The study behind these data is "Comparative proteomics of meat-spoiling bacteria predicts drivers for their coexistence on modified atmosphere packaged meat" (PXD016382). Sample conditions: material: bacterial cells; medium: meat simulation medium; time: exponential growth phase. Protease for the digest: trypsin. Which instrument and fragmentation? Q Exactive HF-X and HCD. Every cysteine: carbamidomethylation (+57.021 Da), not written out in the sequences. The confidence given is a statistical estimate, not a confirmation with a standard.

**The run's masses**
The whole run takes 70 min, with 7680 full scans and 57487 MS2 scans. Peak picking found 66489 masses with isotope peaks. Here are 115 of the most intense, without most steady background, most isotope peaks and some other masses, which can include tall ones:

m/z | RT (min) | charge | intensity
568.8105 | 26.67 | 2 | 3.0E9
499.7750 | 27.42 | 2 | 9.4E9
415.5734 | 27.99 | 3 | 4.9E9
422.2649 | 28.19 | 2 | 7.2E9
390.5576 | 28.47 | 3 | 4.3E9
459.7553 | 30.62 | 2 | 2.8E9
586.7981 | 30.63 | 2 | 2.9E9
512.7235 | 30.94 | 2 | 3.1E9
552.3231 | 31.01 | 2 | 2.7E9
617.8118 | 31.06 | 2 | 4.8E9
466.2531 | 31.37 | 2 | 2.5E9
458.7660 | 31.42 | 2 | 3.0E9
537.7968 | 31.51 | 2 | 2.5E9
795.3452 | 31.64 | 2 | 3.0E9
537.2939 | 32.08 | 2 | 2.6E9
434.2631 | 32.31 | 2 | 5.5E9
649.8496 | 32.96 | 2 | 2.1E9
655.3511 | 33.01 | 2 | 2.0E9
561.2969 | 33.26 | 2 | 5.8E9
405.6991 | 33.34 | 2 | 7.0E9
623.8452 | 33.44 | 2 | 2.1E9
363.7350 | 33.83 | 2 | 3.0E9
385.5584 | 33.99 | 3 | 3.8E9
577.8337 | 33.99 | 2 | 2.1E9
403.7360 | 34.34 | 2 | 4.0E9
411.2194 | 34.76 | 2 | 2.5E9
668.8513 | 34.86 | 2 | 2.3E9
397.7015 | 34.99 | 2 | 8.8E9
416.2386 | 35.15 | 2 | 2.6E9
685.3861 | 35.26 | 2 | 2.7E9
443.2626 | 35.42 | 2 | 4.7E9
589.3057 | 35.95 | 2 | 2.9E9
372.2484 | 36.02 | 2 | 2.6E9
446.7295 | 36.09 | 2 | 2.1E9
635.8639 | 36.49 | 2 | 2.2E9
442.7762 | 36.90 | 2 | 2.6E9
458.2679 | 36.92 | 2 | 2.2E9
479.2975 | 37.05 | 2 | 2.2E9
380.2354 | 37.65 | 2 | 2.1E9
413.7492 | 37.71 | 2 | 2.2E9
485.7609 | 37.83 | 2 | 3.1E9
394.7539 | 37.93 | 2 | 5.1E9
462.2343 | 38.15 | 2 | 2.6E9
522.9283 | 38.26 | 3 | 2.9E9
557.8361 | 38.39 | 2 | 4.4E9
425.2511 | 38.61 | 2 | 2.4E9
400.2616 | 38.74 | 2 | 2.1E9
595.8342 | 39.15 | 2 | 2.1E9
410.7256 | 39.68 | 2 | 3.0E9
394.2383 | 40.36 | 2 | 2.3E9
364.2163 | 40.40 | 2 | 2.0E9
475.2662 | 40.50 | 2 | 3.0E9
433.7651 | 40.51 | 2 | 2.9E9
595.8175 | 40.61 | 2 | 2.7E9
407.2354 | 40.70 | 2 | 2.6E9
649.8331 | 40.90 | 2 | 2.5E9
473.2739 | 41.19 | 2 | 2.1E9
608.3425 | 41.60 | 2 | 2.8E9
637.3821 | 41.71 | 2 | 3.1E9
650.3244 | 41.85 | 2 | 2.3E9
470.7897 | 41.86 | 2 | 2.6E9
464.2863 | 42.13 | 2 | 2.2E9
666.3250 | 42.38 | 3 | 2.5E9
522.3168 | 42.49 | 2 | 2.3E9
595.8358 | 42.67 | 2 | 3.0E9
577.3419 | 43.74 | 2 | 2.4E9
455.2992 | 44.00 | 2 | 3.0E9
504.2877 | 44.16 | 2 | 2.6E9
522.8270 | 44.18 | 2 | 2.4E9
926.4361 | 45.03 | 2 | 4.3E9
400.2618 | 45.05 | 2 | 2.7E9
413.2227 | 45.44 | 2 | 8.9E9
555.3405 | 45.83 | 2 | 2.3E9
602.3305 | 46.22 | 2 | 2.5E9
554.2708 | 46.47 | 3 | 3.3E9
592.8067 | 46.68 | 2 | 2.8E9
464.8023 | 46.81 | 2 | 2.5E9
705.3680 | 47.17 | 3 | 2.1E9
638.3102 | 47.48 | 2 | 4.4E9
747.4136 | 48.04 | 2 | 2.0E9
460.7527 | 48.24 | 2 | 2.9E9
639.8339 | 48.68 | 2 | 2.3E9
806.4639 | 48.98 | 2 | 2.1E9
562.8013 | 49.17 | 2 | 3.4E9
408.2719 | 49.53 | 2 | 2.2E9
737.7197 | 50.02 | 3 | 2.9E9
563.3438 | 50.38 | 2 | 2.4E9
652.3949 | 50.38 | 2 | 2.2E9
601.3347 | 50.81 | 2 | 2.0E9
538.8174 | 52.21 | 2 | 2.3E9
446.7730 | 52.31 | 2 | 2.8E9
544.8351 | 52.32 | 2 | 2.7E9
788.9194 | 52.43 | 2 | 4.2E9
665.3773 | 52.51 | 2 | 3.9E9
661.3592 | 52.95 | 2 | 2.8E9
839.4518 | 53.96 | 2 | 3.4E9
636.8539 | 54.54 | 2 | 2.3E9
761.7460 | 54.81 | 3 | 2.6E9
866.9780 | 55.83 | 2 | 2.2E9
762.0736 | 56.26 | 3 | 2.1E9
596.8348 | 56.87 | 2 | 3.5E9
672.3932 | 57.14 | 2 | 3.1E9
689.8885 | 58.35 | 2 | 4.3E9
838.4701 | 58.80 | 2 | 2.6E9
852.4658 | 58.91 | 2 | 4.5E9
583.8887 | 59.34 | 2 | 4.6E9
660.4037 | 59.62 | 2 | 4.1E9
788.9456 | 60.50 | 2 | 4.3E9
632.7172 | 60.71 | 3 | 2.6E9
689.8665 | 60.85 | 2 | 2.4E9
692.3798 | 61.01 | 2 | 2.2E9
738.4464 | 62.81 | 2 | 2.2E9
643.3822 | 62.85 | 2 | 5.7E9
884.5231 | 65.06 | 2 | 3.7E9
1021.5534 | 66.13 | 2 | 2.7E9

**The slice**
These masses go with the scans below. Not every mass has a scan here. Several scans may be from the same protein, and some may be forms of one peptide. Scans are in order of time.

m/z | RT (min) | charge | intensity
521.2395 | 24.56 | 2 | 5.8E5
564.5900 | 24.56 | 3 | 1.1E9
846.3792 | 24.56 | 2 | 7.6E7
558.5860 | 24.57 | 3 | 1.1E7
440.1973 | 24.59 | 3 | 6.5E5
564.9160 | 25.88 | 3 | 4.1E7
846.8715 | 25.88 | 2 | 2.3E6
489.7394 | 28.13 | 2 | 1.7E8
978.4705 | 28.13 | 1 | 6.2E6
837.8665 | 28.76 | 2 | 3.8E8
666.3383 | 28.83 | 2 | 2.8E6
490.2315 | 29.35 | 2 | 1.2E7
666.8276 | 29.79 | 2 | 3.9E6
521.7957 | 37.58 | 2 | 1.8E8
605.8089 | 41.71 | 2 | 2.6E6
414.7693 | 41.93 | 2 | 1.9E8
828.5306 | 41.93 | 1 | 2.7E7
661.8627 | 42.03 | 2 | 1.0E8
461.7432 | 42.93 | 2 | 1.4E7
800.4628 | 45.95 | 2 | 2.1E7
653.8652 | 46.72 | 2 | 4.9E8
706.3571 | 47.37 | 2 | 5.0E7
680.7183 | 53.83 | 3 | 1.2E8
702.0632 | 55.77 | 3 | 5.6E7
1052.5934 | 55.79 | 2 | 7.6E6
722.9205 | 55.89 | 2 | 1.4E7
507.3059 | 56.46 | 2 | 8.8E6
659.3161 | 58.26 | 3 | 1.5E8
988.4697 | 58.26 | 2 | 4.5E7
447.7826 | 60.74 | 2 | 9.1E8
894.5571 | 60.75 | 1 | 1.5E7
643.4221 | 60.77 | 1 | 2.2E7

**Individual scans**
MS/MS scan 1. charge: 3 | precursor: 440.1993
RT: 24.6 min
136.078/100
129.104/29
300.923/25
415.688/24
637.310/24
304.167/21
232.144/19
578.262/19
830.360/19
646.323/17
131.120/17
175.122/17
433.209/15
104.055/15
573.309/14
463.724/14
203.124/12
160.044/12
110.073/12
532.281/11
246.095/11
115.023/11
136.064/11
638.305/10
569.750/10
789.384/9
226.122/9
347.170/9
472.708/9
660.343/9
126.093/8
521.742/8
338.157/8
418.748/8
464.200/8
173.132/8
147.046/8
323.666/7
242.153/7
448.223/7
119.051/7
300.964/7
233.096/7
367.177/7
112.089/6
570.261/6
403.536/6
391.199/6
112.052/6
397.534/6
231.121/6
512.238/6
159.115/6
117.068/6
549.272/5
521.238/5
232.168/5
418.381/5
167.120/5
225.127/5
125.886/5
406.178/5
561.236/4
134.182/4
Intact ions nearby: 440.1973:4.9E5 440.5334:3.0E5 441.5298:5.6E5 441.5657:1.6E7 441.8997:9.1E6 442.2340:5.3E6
Matched peaks:
175.12: y1+ +R
304.17: y2+ +E
433.21: y3+ +E
532.28: y4+ +V
660.34: y5+ +Q
789.38: y6+ +E
463.72: y7++ +H
521.24: y8++ +D
578.26: y9++ +N
512.24: y8-H2O++
569.75: y9-NH3++
110.07: imm H
112.09: imm R-NH3
136.08: imm Y
Candidate sequences:
* YNDHEQVEER - 0.99
From: Large ribosomal subunit assembly factor BipA (typA, A0A1D2L7H3)

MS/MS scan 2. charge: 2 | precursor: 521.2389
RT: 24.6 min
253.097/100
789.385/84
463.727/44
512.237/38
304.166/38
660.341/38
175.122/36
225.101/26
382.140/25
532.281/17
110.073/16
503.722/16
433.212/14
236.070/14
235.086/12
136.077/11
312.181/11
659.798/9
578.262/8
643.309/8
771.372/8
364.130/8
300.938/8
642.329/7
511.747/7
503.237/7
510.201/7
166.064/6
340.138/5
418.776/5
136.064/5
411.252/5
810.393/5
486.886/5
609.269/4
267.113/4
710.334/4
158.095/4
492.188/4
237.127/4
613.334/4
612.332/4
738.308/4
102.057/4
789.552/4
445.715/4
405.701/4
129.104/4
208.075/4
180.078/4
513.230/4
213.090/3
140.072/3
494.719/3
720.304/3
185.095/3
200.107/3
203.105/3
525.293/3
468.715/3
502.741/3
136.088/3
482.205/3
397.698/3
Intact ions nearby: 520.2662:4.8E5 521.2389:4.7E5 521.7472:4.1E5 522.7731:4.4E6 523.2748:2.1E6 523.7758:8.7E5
Compared with scan 1, the neutral mass is about 277.11 Da lighter. The two peak together, so the shorter may have broken off the longer in the ion source. Shared peaks include that scan's y1+, y2+, y3+, y4+, y5+, y6+ and y7++.
Matched peaks:
175.12: y1+ +R
304.17: y2+ +E
433.21: y3+ +E
532.28: y4+ +V
660.34: y5+ +Q
789.39: y6+ +E
463.73: y7++ +H
253.10: b2+ +DH
382.14: b3+ +E
510.20: b4+ +Q
609.27: b5+ +V
158.10: y1-NH3+
642.33: y5-H2O+
643.31: y5-NH3+
771.37: y6-H2O+
235.09: b2-H2O+
364.13: b3-H2O+
492.19: b4-H2O+
720.30: b6-H2O+
225.10: a2+
482.21: a4+
512.24: parent-H2O++
267.11: HE internal
102.06: imm E
110.07: imm H
Candidate sequences:
* DHEQVEER - 0.99
From: Large ribosomal subunit assembly factor BipA (typA, A0A1D2L7H3)

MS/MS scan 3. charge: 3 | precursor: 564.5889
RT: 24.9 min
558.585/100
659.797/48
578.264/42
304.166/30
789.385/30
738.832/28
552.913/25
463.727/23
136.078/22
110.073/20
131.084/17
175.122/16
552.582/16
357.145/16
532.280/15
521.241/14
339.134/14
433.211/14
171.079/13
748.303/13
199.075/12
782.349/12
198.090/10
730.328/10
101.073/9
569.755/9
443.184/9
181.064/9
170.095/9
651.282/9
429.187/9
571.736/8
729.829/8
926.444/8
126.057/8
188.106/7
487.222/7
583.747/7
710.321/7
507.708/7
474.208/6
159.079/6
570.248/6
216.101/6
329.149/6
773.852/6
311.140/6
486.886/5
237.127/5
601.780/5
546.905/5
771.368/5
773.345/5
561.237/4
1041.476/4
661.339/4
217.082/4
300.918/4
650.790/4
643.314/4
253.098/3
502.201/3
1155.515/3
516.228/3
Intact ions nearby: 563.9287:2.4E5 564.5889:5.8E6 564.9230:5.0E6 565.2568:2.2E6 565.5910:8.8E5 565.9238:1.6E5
Against scan 1, the neutral mass is about 373.17 Da heavier. The two peak together, so the shorter may have broken off the longer in the ion source. The peaks in common include scan 1's y1+, y2+, y3+, y4+, y6+, y7++, y8++ and y9++.
Matched peaks:
175.12: y1+ +R
304.17: y2+ +E
433.21: y3+ +E
532.28: y4+ +V
789.39: y6+ +EQ
926.44: y7+ +H
463.73: y7++
1041.48: y8+ +D
521.24: y8++
1155.52: y9+ +N
578.26: y9++
659.80: y10++ +Y
710.32: y11++ +T
738.83: y12++ +G
782.35: y13++ +S
216.10: b2+ +QS
651.28: b6+
643.31: y5-NH3+
771.37: y6-H2O+
569.76: y9-NH3++
650.79: y10-H2O++
729.83: y12-H2O++
773.35: y13-H2O++
198.09: b2-H2O+
199.08: b2-NH3+
357.15: b4-NH3+
748.30: b7-H2O+
443.18: b8-H2O++
507.71: b9-H2O++
571.74: b10-H2O++
101.07: a1+
188.11: a2+
558.59: parent-H2O+++
131.08: GT-CO internal
159.08: GT internal
253.10: DH internal
110.07: imm H
136.08: imm Y
730.33: y12-H2O++ isotope
773.85: y13-H2O++ isotope
Candidate sequences:
* QSGTYNDHEQVEER - 0.99
From: Large ribosomal subunit assembly factor BipA (typA, A0A1D2L7H3)

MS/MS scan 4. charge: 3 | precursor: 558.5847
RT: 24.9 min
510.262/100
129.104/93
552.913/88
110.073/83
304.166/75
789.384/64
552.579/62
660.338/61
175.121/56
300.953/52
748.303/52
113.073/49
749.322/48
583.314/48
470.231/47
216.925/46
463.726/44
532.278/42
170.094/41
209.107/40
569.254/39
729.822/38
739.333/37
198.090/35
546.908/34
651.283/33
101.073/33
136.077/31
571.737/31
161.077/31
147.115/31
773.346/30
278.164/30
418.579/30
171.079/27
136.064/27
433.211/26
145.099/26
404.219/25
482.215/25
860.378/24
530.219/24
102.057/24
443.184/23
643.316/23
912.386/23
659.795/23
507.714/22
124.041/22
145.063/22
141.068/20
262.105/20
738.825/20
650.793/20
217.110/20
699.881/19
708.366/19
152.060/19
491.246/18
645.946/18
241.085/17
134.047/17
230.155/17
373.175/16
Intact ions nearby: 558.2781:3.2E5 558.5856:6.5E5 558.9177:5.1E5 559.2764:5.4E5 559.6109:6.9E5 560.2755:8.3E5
Matched peaks: nothing assigned
Candidate sequences: unassigned

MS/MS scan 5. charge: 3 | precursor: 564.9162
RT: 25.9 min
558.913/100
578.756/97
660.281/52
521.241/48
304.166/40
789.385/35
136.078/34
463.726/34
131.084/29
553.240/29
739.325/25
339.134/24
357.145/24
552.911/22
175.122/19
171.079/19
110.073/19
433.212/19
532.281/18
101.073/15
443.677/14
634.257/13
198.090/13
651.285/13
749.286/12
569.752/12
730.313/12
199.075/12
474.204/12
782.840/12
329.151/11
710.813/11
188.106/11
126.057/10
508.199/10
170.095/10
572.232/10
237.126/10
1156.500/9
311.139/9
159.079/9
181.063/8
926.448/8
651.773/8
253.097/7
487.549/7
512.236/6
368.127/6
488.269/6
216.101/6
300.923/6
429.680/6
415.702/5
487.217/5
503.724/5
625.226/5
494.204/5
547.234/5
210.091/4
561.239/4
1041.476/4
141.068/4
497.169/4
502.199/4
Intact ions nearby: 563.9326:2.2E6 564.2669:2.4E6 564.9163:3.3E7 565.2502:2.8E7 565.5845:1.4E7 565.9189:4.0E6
Compared with scan 3, this peptide measures about 0.98 Da heavier. Recurring here: that scan's y2+, y3+, y4+, y6+, y7+, y7++, y8+ and y8++. Moved by the same mass, divided by the ion's charge: scan 3's y9+ to 1156.50, y9++ to 578.76, y11++ to 710.81, y12++ to 739.33, y13++ to 782.84.
Matched peaks:
175.12: y1+ +R
304.17: y2+ +E
433.21: y3+ +E
532.28: y4+ +V
789.39: y6+ +EQ
926.45: y7+ +H
463.73: y7++
1041.48: y8+ +D
521.24: y8++
1156.50: y9+ +N(deam)
578.76: y9++
710.81: y11++ +TY
739.33: y12++ +G
782.84: y13++ +S
216.10: b2+ +QS
512.24: y8-H2O++
569.75: y9-H2O++
651.29: y10-H2O++
651.77: y10-NH3++
730.31: y12-H2O++
198.09: b2-H2O+
199.08: b2-NH3+
357.15: b4-NH3+
634.26: b6-H2O+
749.29: b7-H2O+
443.68: b8-H2O++
508.20: b9-H2O++
572.23: b10-H2O++
101.07: a1+
188.11: a2+
558.91: parent-H2O+++
131.08: GT-CO internal
141.07: GT-H2O internal
159.08: GT internal
253.10: DH internal
368.13: N(deam)DH internal
497.17: N(deam)DHE internal
110.07: imm H
136.08: imm Y
Candidate sequences:
* QSGTYN(deam)DHEQVEER - 0.99
From: Large ribosomal subunit assembly factor BipA (typA, A0A1D2L7H3)

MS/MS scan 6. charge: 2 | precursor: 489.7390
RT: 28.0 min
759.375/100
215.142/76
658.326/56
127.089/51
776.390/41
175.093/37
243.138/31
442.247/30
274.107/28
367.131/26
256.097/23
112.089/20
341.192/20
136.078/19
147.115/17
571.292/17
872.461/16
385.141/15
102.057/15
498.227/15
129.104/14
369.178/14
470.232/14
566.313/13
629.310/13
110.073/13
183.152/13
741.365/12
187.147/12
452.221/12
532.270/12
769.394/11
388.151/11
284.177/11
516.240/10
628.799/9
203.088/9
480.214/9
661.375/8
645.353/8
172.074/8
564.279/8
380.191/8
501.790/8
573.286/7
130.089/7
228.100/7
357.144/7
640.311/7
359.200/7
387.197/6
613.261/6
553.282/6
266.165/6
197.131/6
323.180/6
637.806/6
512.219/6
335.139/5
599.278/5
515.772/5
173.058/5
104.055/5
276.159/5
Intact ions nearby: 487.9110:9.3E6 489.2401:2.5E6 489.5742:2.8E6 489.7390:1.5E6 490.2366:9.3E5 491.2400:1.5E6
Matched peaks:
147.12: y1+ +K
276.16: y2+ +E
776.39: y7+
203.09: b2+ +AM
130.09: y1-NH3+
175.09: a2+
104.06: imm M
Candidate sequences:
* AMDSNAIEK - 0.90
From: Large ribosomal subunit assembly factor BipA (typA, A0A1D2L7H3)

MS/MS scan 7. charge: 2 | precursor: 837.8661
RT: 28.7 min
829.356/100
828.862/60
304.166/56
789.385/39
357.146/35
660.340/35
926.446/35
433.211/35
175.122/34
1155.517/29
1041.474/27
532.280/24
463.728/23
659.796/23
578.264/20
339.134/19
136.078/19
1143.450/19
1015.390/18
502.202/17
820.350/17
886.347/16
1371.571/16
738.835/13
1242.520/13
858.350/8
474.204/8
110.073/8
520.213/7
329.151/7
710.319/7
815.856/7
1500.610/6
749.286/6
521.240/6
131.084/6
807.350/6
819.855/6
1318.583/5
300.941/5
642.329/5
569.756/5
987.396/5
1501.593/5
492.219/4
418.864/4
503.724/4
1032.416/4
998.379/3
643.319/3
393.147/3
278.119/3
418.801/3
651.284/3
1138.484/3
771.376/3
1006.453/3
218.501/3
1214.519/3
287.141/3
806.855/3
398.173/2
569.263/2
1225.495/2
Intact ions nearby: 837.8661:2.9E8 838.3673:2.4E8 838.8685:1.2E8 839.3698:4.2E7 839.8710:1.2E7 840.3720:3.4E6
Against scan 3, the neutral mass is about 17.03 Da lighter. Recurring here: scan 3's y7++, y8+, y8++, y9+, y9++, y10++, y11++ and y12++.
Matched peaks:
175.12: y1+ +R
304.17: y2+ +E
433.21: y3+ +E
532.28: y4+ +V
660.34: y5+ +Q
789.39: y6+ +E
926.45: y7+ +H
463.73: y7++
1041.47: y8+ +D
521.24: y8++
1155.52: y9+ +N
578.26: y9++
1318.58: y10+ +Y
659.80: y10++
710.32: y11++ +T
738.84: y12++ +G
357.15: b4+
520.21: b5+ +Y
749.29: b7+ +ND
886.35: b8+ +H
1015.39: b9+ +E
1143.45: b10+ +Q
1242.52: b11+ +V
1371.57: b12+ +E
1500.61: b13+ +E
287.14: y2-NH3+
642.33: y5-H2O+
643.32: y5-NH3+
771.38: y6-H2O+
1138.48: y9-NH3+
569.26: y9-H2O++
651.28: y10-NH3++
339.13: b4-H2O+
502.20: b5-H2O+
1225.50: b11-NH3+
329.15: a4+
492.22: a5+
858.35: a8+
987.40: a9+
1214.52: a11+
828.86: parent-H2O++
829.36: parent-NH3++
278.12: YN internal
393.15: YND internal
110.07: imm H
136.08: imm Y
Candidate sequences:
* (pyro)-QSGTYNDHEQVEER - 0.99
From: Large ribosomal subunit assembly factor BipA (typA, A0A1D2L7H3)

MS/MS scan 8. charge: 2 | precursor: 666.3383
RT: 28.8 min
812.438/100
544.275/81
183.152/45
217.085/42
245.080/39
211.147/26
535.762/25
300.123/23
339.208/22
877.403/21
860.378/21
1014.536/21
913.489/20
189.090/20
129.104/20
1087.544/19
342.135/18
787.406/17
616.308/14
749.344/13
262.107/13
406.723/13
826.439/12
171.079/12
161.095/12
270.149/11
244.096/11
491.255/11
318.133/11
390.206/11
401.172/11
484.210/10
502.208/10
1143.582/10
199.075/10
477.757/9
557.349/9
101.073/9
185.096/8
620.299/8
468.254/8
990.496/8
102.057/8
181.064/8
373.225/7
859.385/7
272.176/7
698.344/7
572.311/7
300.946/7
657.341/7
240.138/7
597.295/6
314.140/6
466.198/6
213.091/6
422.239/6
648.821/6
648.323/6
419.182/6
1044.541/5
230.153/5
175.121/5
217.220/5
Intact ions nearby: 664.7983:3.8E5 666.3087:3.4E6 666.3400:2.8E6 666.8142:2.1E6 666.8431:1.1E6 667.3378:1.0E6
Matched peaks:
175.12: y1+ +R
272.18: y2+ +P
373.23: y3+ +T
616.31: y5+ +NE
812.44: y7+ +PV
406.72: y7++
913.49: y8+ +T
1014.54: y9+ +T
1143.58: y10+ +E
189.09: b2+ +TS
318.13: b3+ +E
419.18: b4+ +T
171.08: b2-H2O+
300.12: b3-H2O+
401.17: b4-H2O+
698.34: b7-H2O+
161.10: a2+
102.06: imm E
Candidate sequences:
* TSETTPVNETPR - 0.99
From: Cell division protein FtsZ (ftsZ, A0A1D2K4K9)

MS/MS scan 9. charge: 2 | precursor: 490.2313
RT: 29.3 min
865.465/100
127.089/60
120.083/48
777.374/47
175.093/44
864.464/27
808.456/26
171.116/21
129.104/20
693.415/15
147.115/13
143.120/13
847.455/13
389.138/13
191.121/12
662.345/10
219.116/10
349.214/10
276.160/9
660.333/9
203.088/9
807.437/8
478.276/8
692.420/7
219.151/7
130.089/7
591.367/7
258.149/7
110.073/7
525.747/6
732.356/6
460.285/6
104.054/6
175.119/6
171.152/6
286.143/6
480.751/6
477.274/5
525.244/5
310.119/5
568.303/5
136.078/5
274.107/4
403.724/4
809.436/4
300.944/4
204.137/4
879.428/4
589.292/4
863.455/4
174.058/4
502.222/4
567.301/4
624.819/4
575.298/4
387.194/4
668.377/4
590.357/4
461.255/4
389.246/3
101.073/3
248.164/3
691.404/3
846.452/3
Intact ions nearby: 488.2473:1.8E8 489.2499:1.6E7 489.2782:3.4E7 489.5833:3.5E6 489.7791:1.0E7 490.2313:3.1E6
Compared with scan 6, this peptide measures about 0.98 Da heavier. The peaks in common include that scan's b2+, y1+ and y2+. Moved by the same mass: scan 6's y7+ to 777.37.
Matched peaks:
147.12: y1+ +K
276.16: y2+ +E
389.25: y3+ +I
460.29: y4+ +A
662.35: y6+ +SN(deam)
777.37: y7+ +D
203.09: b2+ +AM
129.10: y1-H2O+
130.09: y1-NH3+
258.15: y2-H2O+
175.09: a2+
274.11: SN(deam)A internal
387.19: SN(deam)AI internal
389.14: DSN(deam)A internal
104.05: imm M
Candidate sequences:
* AMDSN(deam)AIEK - 0.98
From: Large ribosomal subunit assembly factor BipA (typA, A0A1D2L7H3)

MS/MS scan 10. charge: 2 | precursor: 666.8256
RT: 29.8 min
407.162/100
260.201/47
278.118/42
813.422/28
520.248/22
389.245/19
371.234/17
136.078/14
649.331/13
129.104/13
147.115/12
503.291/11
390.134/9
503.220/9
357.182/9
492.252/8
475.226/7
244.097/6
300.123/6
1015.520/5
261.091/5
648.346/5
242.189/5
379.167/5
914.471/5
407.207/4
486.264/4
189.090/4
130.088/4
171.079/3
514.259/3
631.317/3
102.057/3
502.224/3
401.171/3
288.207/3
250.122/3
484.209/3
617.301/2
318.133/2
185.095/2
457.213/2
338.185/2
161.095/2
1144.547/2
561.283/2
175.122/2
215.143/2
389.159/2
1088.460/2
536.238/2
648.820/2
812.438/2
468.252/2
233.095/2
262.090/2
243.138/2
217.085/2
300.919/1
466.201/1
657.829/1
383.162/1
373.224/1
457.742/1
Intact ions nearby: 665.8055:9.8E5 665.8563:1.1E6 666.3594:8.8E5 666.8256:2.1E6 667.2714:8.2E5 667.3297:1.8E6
Relative to scan 8, the neutral mass is about 0.97 Da heavier. Shared peaks include scan 8's b2+, b3+, y1+ and y3+. Moved by the same mass: that scan's y7+ to 813.42, y8+ to 914.47, y9+ to 1015.52.
Matched peaks:
175.12: y1+ +R
373.22: y3+ +TP
617.30: y5+ +N(deam)E
813.42: y7+ +PV
914.47: y8+ +T
457.74: y8++
1015.52: y9+ +T
189.09: b2+ +TS
318.13: b3+ +E
171.08: b2-H2O+
300.12: b3-H2O+
401.17: b4-H2O+
502.22: b5-H2O+
161.10: a2+
657.83: parent-H2O++
102.06: imm E
Candidate sequences:
* TSETTPVN(deam)ETPR - 0.85
From: Cell division protein FtsZ (ftsZ, A0A1D2K4K9)

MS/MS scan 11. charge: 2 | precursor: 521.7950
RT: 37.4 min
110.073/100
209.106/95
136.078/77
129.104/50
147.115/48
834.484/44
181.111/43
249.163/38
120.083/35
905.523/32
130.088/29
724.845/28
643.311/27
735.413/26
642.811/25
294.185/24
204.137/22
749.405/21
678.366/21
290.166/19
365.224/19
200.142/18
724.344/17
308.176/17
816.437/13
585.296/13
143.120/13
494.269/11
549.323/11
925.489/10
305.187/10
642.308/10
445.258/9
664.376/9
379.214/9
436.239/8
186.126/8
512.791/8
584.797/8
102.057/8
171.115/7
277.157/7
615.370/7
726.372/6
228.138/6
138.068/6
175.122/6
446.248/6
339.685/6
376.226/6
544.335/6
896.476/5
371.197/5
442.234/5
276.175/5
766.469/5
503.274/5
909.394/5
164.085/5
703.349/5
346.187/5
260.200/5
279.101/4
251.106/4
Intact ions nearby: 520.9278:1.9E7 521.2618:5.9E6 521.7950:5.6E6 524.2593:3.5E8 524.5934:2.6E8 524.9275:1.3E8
Matched peaks:
147.12: y1+ +K
294.19: y2+ +F
365.22: y3+ +A
494.27: y4+ +E
664.38: y6+ +GI
735.41: y7+ +A
834.48: y8+ +V
905.52: y9+ +A
209.11: b2+ +HA
308.18: b3+ +V
379.21: b4+ +A
436.24: b5+ +G
549.32: b6+ +I
678.37: b7+ +E
339.69: b7++
749.41: b8+ +A
896.48: b9+ +F
129.10: y1-H2O+
130.09: y1-NH3+
276.18: y2-H2O+
277.16: y2-NH3+
290.17: b3-H2O+
181.11: a2+
512.79: parent-H2O++
143.12: AV-CO internal
171.12: AV internal
228.14: VAG internal
371.20: AGIE internal
102.06: imm E
110.07: imm H
120.08: imm F
Candidate sequences:
* HAVAGIEAFK - 0.99
From: Cell division protein FtsZ (ftsZ, A0A1D2K4K9)

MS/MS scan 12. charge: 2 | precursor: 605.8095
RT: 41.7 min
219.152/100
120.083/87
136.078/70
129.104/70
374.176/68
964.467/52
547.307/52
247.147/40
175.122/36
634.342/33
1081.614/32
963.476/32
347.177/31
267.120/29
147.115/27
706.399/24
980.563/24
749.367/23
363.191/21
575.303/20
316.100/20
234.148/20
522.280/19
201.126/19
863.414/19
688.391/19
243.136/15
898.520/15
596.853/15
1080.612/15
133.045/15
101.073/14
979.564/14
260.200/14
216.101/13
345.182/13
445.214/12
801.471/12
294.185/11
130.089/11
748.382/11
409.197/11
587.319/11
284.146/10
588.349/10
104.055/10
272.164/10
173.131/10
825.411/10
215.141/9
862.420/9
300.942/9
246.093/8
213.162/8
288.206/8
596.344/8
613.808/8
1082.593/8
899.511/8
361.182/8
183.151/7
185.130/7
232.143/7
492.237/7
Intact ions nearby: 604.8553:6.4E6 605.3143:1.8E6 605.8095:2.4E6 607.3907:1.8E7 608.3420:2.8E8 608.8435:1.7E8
Matched peaks:
175.12: y1+ +R
232.14: y2+ +G
547.31: y5+ +PFA
634.34: y6+ +S
749.37: y7+ +N(deam)
863.41: y8+ +N
964.47: y9+ +T
247.15: b2+ +FV
445.21: b4-NH3+
219.15: a2+
120.08: imm F
Candidate sequences:
* FVTNN(deam)SPFAGR - 0.60
* FVTN(deam)NSPFAGR - 0.35
These differ only in where the modification sits.
From: Large ribosomal subunit assembly factor BipA (typA, A0A1D2L7H3)

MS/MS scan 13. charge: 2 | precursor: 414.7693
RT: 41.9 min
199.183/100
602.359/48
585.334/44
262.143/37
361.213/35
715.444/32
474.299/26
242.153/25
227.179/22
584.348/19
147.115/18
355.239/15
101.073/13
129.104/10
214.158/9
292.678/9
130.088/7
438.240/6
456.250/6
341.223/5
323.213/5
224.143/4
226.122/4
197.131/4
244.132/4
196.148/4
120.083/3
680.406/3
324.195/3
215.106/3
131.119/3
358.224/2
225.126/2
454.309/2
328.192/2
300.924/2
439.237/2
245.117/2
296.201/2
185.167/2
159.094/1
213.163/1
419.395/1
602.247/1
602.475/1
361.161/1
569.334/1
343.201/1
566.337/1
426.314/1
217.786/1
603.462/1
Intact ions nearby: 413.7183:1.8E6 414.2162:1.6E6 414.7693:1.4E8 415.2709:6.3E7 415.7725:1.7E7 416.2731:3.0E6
Matched peaks:
147.12: y1+ +K
262.14: y2+ +D
361.21: y3+ +V
474.30: y4+ +I
602.36: y5+ +Q
715.44: y6+ +L
358.22: y6++
227.18: b2+ +LL
355.24: b3+ +Q
129.10: y1-H2O+
130.09: y1-NH3+
244.13: y2-H2O+
245.12: y2-NH3+
343.20: y3-H2O+
584.35: y5-H2O+
585.33: y5-NH3+
292.68: y5-H2O++
199.18: a2+
185.17: IV-CO internal
213.16: IV internal
214.16: LQ-CO internal
215.11: VD internal
242.15: LQ internal
328.19: IVD internal
341.22: QIV internal
454.31: LQIV internal
456.25: QIVD internal
101.07: imm Q
Candidate sequences:
* LLQIVDK - 0.99
From: Cell division protein FtsZ (ftsZ, A0A1D2K4K9)

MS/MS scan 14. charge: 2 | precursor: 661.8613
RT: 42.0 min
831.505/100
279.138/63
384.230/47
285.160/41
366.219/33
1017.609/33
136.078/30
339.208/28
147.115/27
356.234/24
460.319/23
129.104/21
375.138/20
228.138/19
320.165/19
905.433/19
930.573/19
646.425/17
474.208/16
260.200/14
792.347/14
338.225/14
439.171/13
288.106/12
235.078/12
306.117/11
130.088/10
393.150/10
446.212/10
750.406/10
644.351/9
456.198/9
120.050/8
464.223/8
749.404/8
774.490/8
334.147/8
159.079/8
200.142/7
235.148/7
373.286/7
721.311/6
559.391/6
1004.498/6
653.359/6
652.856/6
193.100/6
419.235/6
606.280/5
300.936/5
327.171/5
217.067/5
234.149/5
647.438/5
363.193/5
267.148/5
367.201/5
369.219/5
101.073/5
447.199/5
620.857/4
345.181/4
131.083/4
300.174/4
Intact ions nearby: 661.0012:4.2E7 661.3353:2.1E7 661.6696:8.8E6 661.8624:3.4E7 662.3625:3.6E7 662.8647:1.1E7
Matched peaks:
147.12: y1+ +K
260.20: y2+ +I
373.29: y3+ +L
460.32: y4+ +S
559.39: y5+ +V
646.43: y6+ +S
774.49: y7+ +Q
831.51: y8+ +G
930.57: y9+ +V
1017.61: y10+ +S
159.08: b2+ +GT
306.12: b3+ +M(ox)
393.15: b4+ +S
129.10: y1-H2O+
130.09: y1-NH3+
288.11: b3-H2O+
375.14: b4-H2O+
474.21: b5-H2O+
131.08: a2+
652.86: parent-H2O++
285.16: VGQ internal
334.15: M(ox)SV internal
101.07: imm Q
653.36: parent-H2O++ isotope
Candidate sequences:
* GTM(ox)SVGQSVSLIK - 0.99
From: Large ribosomal subunit assembly factor BipA (typA, A0A1D2L7H3)

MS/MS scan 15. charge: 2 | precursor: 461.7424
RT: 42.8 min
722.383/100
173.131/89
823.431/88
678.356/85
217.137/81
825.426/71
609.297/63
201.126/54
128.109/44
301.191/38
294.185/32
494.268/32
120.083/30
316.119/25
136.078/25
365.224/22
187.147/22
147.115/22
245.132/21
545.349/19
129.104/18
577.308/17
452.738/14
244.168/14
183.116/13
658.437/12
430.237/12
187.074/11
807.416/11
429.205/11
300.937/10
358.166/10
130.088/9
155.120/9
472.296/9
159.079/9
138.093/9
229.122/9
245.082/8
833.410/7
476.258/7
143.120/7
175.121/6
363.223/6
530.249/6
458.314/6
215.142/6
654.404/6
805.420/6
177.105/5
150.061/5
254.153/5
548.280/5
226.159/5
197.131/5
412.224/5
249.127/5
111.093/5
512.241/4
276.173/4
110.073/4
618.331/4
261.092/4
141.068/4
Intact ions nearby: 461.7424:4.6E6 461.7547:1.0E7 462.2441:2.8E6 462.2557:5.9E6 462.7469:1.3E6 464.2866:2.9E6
Matched peaks:
147.12: y1+ +K
244.17: y2+ +P
301.19: y3+ +G
430.24: y4+ +E
577.31: y5+ +F
678.36: y6+ +T
825.43: y7+ +F
245.13: b2+ +PF
129.10: y1-H2O+
130.09: y1-NH3+
226.16: y2-H2O+
412.22: y4-H2O+
807.42: y7-H2O+
217.14: a2+
452.74: parent-H2O++
120.08: imm F
Candidate sequences:
* PFTFEGPK - 0.99
From: Cell division protein FtsZ (ftsZ, A0A1D2K4K9)

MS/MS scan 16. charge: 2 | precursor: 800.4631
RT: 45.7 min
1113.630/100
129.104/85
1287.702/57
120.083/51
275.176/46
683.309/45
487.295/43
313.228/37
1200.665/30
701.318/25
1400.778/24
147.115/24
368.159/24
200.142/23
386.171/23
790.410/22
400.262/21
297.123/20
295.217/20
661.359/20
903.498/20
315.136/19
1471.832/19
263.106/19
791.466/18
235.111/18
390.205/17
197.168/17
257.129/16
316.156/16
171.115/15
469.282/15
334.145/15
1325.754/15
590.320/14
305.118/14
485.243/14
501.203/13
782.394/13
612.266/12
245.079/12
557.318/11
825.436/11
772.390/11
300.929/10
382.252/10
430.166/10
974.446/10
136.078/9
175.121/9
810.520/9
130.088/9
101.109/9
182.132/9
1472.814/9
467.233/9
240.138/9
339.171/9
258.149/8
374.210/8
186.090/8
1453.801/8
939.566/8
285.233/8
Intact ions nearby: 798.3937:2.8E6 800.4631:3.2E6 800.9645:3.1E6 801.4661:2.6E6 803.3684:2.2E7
Matched peaks:
147.12: y1+ +K
275.18: y3+ +GA
390.21: y4+ +D
590.32: y6+ +SI
661.36: y7+ +A
790.41: y8+ +E
903.50: y9+ +L
1113.63: y11+ +PL
557.32: y11++
1200.67: y12+ +S
1287.70: y13+ +S
1400.78: y14+ +I
1471.83: y15+ +A
200.14: b2+ +KA
313.23: b3+ +I
400.26: b4+ +S
487.30: b5+ +S
810.52: b8+ +PLL
939.57: b9+ +E
1325.75: b13+
1453.80: b15+ +GA
129.10: y1-H2O+
130.09: y1-NH3+
258.15: y3-NH3+
772.39: y8-H2O+
182.13: b2-H2O+
295.22: b3-H2O+
382.25: b4-H2O+
469.28: b5-H2O+
101.11: a1+
285.23: a3+
791.47: parent-H2O++
316.16: SID internal
Candidate sequences:
* KAISSPLLEASIDGAK - 0.99
From: Cell division protein FtsZ (ftsZ, A0A1D2K4K9)

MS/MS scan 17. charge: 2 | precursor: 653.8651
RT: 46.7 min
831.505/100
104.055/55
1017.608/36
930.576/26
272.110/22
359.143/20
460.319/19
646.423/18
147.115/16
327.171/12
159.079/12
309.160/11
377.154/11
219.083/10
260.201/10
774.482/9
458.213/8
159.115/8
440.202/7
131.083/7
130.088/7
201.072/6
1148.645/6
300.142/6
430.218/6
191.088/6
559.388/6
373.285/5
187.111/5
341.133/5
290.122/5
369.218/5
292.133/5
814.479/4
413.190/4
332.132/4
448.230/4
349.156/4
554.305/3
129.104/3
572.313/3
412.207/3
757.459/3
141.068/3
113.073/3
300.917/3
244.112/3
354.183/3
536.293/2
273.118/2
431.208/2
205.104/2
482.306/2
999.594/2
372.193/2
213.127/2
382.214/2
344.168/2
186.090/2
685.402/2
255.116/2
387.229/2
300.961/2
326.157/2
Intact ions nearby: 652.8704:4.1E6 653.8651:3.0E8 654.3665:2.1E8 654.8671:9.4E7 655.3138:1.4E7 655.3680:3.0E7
Relative to scan 14, this peptide measures about 15.99 Da lighter. The peaks in common include scan 14's y3+, y4+, y5+, y6+, y7+, y8+, y9+ and y10+. Shifted by that mass: that scan's b3+ to 290.12, b4+ to 377.15.
Matched peaks:
147.12: y1+ +K
260.20: y2+ +I
373.29: y3+ +L
460.32: y4+ +S
559.39: y5+ +V
646.42: y6+ +S
774.48: y7+ +Q
831.51: y8+ +G
930.58: y9+ +V
1017.61: y10+ +S
1148.65: y11+ +M
159.08: b2+ +GT
290.12: b3+ +M
377.15: b4+ +S
129.10: y1-H2O+
130.09: y1-NH3+
757.46: y7-NH3+
814.48: y8-NH3+
999.59: y10-H2O+
141.07: b2-H2O+
272.11: b3-H2O+
359.14: b4-H2O+
458.21: b5-H2O+
131.08: a2+
349.16: a4+
159.12: SV-CO internal
186.09: GQ internal
187.11: SV internal
191.09: MS-CO internal
201.07: MS-H2O internal
219.08: MS internal
372.19: SVGQ internal
387.23: SVSL internal
104.06: imm M
Candidate sequences:
* GTMSVGQSVSLIK - 0.99
From: Large ribosomal subunit assembly factor BipA (typA, A0A1D2L7H3)

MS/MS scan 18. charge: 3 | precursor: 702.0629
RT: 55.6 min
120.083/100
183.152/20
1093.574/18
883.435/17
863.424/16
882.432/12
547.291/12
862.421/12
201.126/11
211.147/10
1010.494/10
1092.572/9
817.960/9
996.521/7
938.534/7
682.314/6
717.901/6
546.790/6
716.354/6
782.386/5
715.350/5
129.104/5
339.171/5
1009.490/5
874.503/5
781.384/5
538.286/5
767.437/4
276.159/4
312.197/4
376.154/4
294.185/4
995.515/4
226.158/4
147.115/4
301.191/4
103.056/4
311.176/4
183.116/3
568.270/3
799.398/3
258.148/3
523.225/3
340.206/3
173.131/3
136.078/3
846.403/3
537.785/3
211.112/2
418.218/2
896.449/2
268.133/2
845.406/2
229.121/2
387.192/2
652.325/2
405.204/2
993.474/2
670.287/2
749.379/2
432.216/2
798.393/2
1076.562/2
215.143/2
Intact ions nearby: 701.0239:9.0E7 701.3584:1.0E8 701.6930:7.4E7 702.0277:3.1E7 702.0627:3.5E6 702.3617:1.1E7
Matched peaks:
147.12: y1+ +K
301.19: y3+ +GP
717.90: y13++
767.44: y14++ +V
817.96: y15++ +T
874.50: y16++ +L
938.53: y18++ +GA
229.12: b2+ +EV
129.10: y1-H2O+
226.16: y2-H2O+
211.11: b2-H2O+
268.13: b3-H2O+
339.17: b4-H2O+
201.13: a2+
258.15: a3+
120.08: imm F
Candidate sequences:
* EVGALTVGVVTRPFTFEGPK - 0.90
From: Cell division protein FtsZ (ftsZ, A0A1D2K4K9)
Looks chimeric with: NPKPYDFFPLTVNYEEK, charge 3, m/z 701.02; its peaks: y2+ 276.16, b3+ 340.21, y3+ 405.20, y4+ 568.27, y5+ 682.31, b6+ 715.35, y6+ 781.38, b7+ 862.42, y7+ 882.43, y8+ 995.52, b8+ 1009.49, y9+ 1092.57

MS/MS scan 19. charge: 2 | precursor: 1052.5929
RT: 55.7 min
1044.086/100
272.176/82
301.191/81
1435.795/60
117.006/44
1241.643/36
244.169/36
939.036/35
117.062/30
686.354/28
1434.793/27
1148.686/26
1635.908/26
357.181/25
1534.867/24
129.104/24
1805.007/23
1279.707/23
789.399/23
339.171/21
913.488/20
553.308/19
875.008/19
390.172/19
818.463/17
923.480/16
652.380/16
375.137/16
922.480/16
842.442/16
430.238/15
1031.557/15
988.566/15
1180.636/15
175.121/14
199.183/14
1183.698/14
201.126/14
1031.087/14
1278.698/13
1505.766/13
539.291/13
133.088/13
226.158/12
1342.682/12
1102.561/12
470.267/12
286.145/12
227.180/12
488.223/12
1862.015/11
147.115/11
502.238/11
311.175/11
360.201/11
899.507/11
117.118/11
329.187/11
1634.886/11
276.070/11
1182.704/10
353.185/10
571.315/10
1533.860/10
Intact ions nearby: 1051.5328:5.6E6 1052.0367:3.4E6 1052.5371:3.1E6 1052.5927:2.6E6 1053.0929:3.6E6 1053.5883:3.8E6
Against scan 15, this peptide measures about 1181.70 Da heavier. Shared peaks include scan 15's y1+, y2+, y3+ and y4+.
Matched peaks:
147.12: y1+ +K
244.17: y2+ +P
301.19: y3+ +G
430.24: y4+ +E
922.48: y8+
1278.70: y11+ +VTR
1434.79: y13+ +GV
1533.86: y14+ +V
286.15: b3+ +EVG
357.18: b4+ +A
470.27: b5+ +L
571.32: b6+ +T
1182.70: b12+
129.10: y1-H2O+
226.16: y2-H2O+
339.17: b4-H2O+
553.31: b6-H2O+
652.38: b7-H2O+
201.13: a2+
329.19: a4+
923.48: y8+ isotope
1183.70: b12+ isotope
Candidate sequences:
* EVGALTVGVVTRPFTFEGPK - 0.99
From: Cell division protein FtsZ (ftsZ, A0A1D2K4K9)

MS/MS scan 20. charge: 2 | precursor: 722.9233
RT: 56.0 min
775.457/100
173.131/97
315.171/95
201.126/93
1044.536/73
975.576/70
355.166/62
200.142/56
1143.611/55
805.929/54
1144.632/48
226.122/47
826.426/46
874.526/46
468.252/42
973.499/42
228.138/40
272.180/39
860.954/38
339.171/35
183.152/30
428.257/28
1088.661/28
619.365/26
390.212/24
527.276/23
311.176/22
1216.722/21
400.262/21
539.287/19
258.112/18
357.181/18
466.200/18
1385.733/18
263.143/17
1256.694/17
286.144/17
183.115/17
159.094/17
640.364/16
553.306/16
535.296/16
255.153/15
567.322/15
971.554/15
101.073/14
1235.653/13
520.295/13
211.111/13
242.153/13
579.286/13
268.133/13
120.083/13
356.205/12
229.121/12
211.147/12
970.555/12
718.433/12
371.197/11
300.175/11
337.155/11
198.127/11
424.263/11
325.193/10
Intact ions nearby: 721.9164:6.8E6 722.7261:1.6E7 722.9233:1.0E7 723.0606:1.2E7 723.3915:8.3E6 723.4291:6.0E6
Against scan 19, the neutral mass is about 659.34 Da lighter. Recurring here: that scan's b3+ and b4+. Moved by the same mass: that scan's y8+ to 263.14 (y2+ here), y11+ to 619.37 (y5+ here), y13+ to 775.46 (y7+ here), y14+ to 874.53 (y8+ here).
Matched peaks:
263.14: y2+ +PF
520.30: y4+ +TR
619.37: y5+ +V
718.43: y6+ +V
775.46: y7+ +G
874.53: y8+ +V
975.58: y9+ +T
1088.66: y10+ +L
1216.72: y12+ +GA
229.12: b2+ +EV
286.14: b3+ +G
357.18: b4+ +A
211.11: b2-H2O+
268.13: b3-H2O+
339.17: b4-H2O+
553.31: b6-H2O+
201.13: a2+
228.14: VGA internal
242.15: GAL internal
120.08: imm F
Candidate sequences:
* EVGALTVGVVTRPF - 0.99
From: Cell division protein FtsZ (ftsZ, A0A1D2K4K9)

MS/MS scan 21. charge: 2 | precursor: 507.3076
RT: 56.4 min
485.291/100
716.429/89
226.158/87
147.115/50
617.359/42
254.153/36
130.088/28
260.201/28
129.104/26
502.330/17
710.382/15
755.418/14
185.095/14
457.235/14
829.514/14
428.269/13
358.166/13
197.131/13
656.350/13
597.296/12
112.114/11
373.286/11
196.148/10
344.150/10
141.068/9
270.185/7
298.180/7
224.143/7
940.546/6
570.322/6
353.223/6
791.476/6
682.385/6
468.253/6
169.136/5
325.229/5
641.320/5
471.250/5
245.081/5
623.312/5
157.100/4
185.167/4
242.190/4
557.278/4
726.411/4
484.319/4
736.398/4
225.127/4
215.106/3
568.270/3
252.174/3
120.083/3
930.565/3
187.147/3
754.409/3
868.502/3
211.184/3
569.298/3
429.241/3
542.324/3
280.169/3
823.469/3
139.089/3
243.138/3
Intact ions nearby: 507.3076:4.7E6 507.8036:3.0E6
Matched peaks:
147.12: y1+ +K
260.20: y2+ +L
373.29: y3+ +L
502.33: y4+ +E
617.36: y5+ +D
716.43: y6+ +V
829.51: y7+ +I
930.57: y8+ +T
185.10: b2+ +T(-h2o)T
298.18: b3+ +I
641.32: b6+ +VDE
754.41: b7+ +L
129.10: y1-H2O+
130.09: y1-NH3+
242.19: y2-H2O+
484.32: y4-H2O+
280.17: b3-H2O+
623.31: b6-H2O+
736.40: b7-H2O+
157.10: a2+
270.19: a3+
726.41: a7+
215.11: VD internal
225.13: EL-H2O internal
243.14: EL internal
245.08: DE internal
344.15: VDE internal
358.17: DEL internal
429.24: TIVD internal
457.24: IVDE internal
471.25: DELL internal
Candidate sequences:
* T(-h2o)TIVDELLK - 0.70
* T(-h2o)TLVDELLK - 0.15
These differ only by I and L, which have the same mass.
From: Large ribosomal subunit assembly factor BipA (typA, A0A1D2L7H3)

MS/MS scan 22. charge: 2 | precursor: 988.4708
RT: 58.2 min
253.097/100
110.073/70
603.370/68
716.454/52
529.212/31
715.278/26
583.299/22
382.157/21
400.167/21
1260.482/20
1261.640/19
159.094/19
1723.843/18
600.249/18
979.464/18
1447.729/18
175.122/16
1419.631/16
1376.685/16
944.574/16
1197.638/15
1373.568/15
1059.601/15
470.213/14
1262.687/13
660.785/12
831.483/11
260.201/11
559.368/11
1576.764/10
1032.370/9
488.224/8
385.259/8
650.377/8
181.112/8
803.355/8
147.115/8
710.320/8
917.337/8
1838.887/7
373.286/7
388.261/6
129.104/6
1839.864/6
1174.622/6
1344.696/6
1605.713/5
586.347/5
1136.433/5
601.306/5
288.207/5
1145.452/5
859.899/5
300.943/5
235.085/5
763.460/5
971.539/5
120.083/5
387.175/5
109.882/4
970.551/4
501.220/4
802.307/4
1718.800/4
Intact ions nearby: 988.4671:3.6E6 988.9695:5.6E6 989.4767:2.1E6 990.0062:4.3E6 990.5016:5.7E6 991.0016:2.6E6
Matched peaks:
175.12: y1+ +R
288.21: y2+ +L
603.37: y5+ +PAF
716.45: y6+ +I
831.48: y7+ +D
944.57: y8+ +L
1059.60: y9+ +D
1174.62: y10+ +D
1376.69: y12+ +DS
1447.73: y13+ +A
1576.76: y14+ +E
1723.84: y15+ +F
253.10: b2+ +HD
400.17: b3+ +F
529.21: b4+ +E
600.25: b5+ +A
715.28: b6+ +D
802.31: b7+ +S
917.34: b8+ +D
1032.37: b9+ +D
1145.45: b10+ +L
1260.48: b11+ +D
1373.57: b12+ +I
586.35: y5-NH3+
235.09: b2-H2O+
382.16: b3-H2O+
501.22: a4+
979.46: parent-H2O++
110.07: imm H
120.08: imm F
Candidate sequences:
* HDFEADSDDLDIPAFLR - 0.99
From: Cell division protein FtsZ (ftsZ, A0A1D2K4K9)

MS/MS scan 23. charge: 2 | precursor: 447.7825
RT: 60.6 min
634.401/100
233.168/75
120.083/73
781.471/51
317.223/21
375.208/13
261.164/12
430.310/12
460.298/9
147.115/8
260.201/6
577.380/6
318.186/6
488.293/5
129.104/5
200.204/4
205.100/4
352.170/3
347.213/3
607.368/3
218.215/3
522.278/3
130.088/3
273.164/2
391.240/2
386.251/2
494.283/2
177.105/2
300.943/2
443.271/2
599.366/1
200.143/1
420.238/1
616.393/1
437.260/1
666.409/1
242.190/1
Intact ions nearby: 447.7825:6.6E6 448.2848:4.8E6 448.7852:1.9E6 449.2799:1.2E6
Matched peaks:
147.12: y1+ +K
260.20: y2+ +L
317.22: y3+ +G
430.31: y4+ +L
577.38: y5+ +F
634.40: y6+ +G
781.47: y7+ +F
391.24: y7++
261.16: b2+ +LF
318.19: b3+ +G
129.10: y1-H2O+
130.09: y1-NH3+
242.19: y2-H2O+
233.17: a2+
177.11: FG-CO internal
205.10: FG internal
352.17: FGF internal
375.21: GFLG internal
120.08: imm F
Candidate sequences:
* LFGFLGLK - 0.99
From: Large ribosomal subunit assembly factor BipA (typA, A0A1D2L7H3)

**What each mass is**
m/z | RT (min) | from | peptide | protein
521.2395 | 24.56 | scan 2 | DHEQVEER | typA
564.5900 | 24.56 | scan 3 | QSGTYNDHEQVEER | typA
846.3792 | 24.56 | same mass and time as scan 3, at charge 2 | QSGTYNDHEQVEER | typA
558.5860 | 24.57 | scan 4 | unassigned | -
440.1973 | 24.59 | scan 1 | YNDHEQVEER | typA
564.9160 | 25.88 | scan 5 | QSGTYN(deam)DHEQVEER | typA
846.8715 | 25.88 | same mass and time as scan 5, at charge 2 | QSGTYN(deam)DHEQVEER | typA
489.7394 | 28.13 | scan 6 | AMDSNAIEK | typA
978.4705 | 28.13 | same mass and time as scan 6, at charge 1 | AMDSNAIEK | typA
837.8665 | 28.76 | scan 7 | (pyro)-QSGTYNDHEQVEER | typA
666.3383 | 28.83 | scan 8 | TSETTPVNETPR | ftsZ
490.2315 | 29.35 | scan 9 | AMDSN(deam)AIEK | typA
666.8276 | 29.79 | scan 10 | TSETTPVN(deam)ETPR | ftsZ
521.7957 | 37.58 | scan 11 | HAVAGIEAFK | ftsZ
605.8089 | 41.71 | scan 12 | FVTNN(deam)SPFAGR (site uncertain) | typA
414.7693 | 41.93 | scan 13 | LLQIVDK | ftsZ
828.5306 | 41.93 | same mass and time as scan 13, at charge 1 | LLQIVDK | ftsZ
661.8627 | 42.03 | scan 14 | GTM(ox)SVGQSVSLIK | typA
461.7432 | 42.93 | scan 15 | PFTFEGPK | ftsZ
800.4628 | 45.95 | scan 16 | KAISSPLLEASIDGAK | ftsZ
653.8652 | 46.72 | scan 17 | GTMSVGQSVSLIK | typA
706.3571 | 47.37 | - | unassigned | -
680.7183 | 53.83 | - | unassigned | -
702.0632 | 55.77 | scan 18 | EVGALTVGVVTRPFTFEGPK | ftsZ
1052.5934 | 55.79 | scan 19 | EVGALTVGVVTRPFTFEGPK | ftsZ
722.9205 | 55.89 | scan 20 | EVGALTVGVVTRPF | ftsZ
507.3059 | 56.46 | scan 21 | T(-h2o)TIVDELLK (I or L uncertain) | typA
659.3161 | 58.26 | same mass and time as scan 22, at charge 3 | HDFEADSDDLDIPAFLR | ftsZ
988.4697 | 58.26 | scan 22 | HDFEADSDDLDIPAFLR | ftsZ
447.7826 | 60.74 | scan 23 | LFGFLGLK | typA
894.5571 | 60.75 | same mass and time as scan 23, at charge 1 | LFGFLGLK | typA
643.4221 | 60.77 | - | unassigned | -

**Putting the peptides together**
- Scans 1, 2, 3, 5, 6, 7, 9, 12, 14, 17, 21 and 23: 8 peptides of Large ribosomal subunit assembly factor BipA (typA, A0A1D2L7H3). These scans cover residues 21-52, 233-245, 258-265 and 315-325 of its 609 residues.
- Scans 8, 10, 11, 13, 15, 16, 18, 19, 20 and 22: 8 peptides of Cell division protein FtsZ (ftsZ, A0A1D2K4K9). These scans cover residues 123-142, 146-155, 169-175, 243-258 and 342-370 of its 376 residues.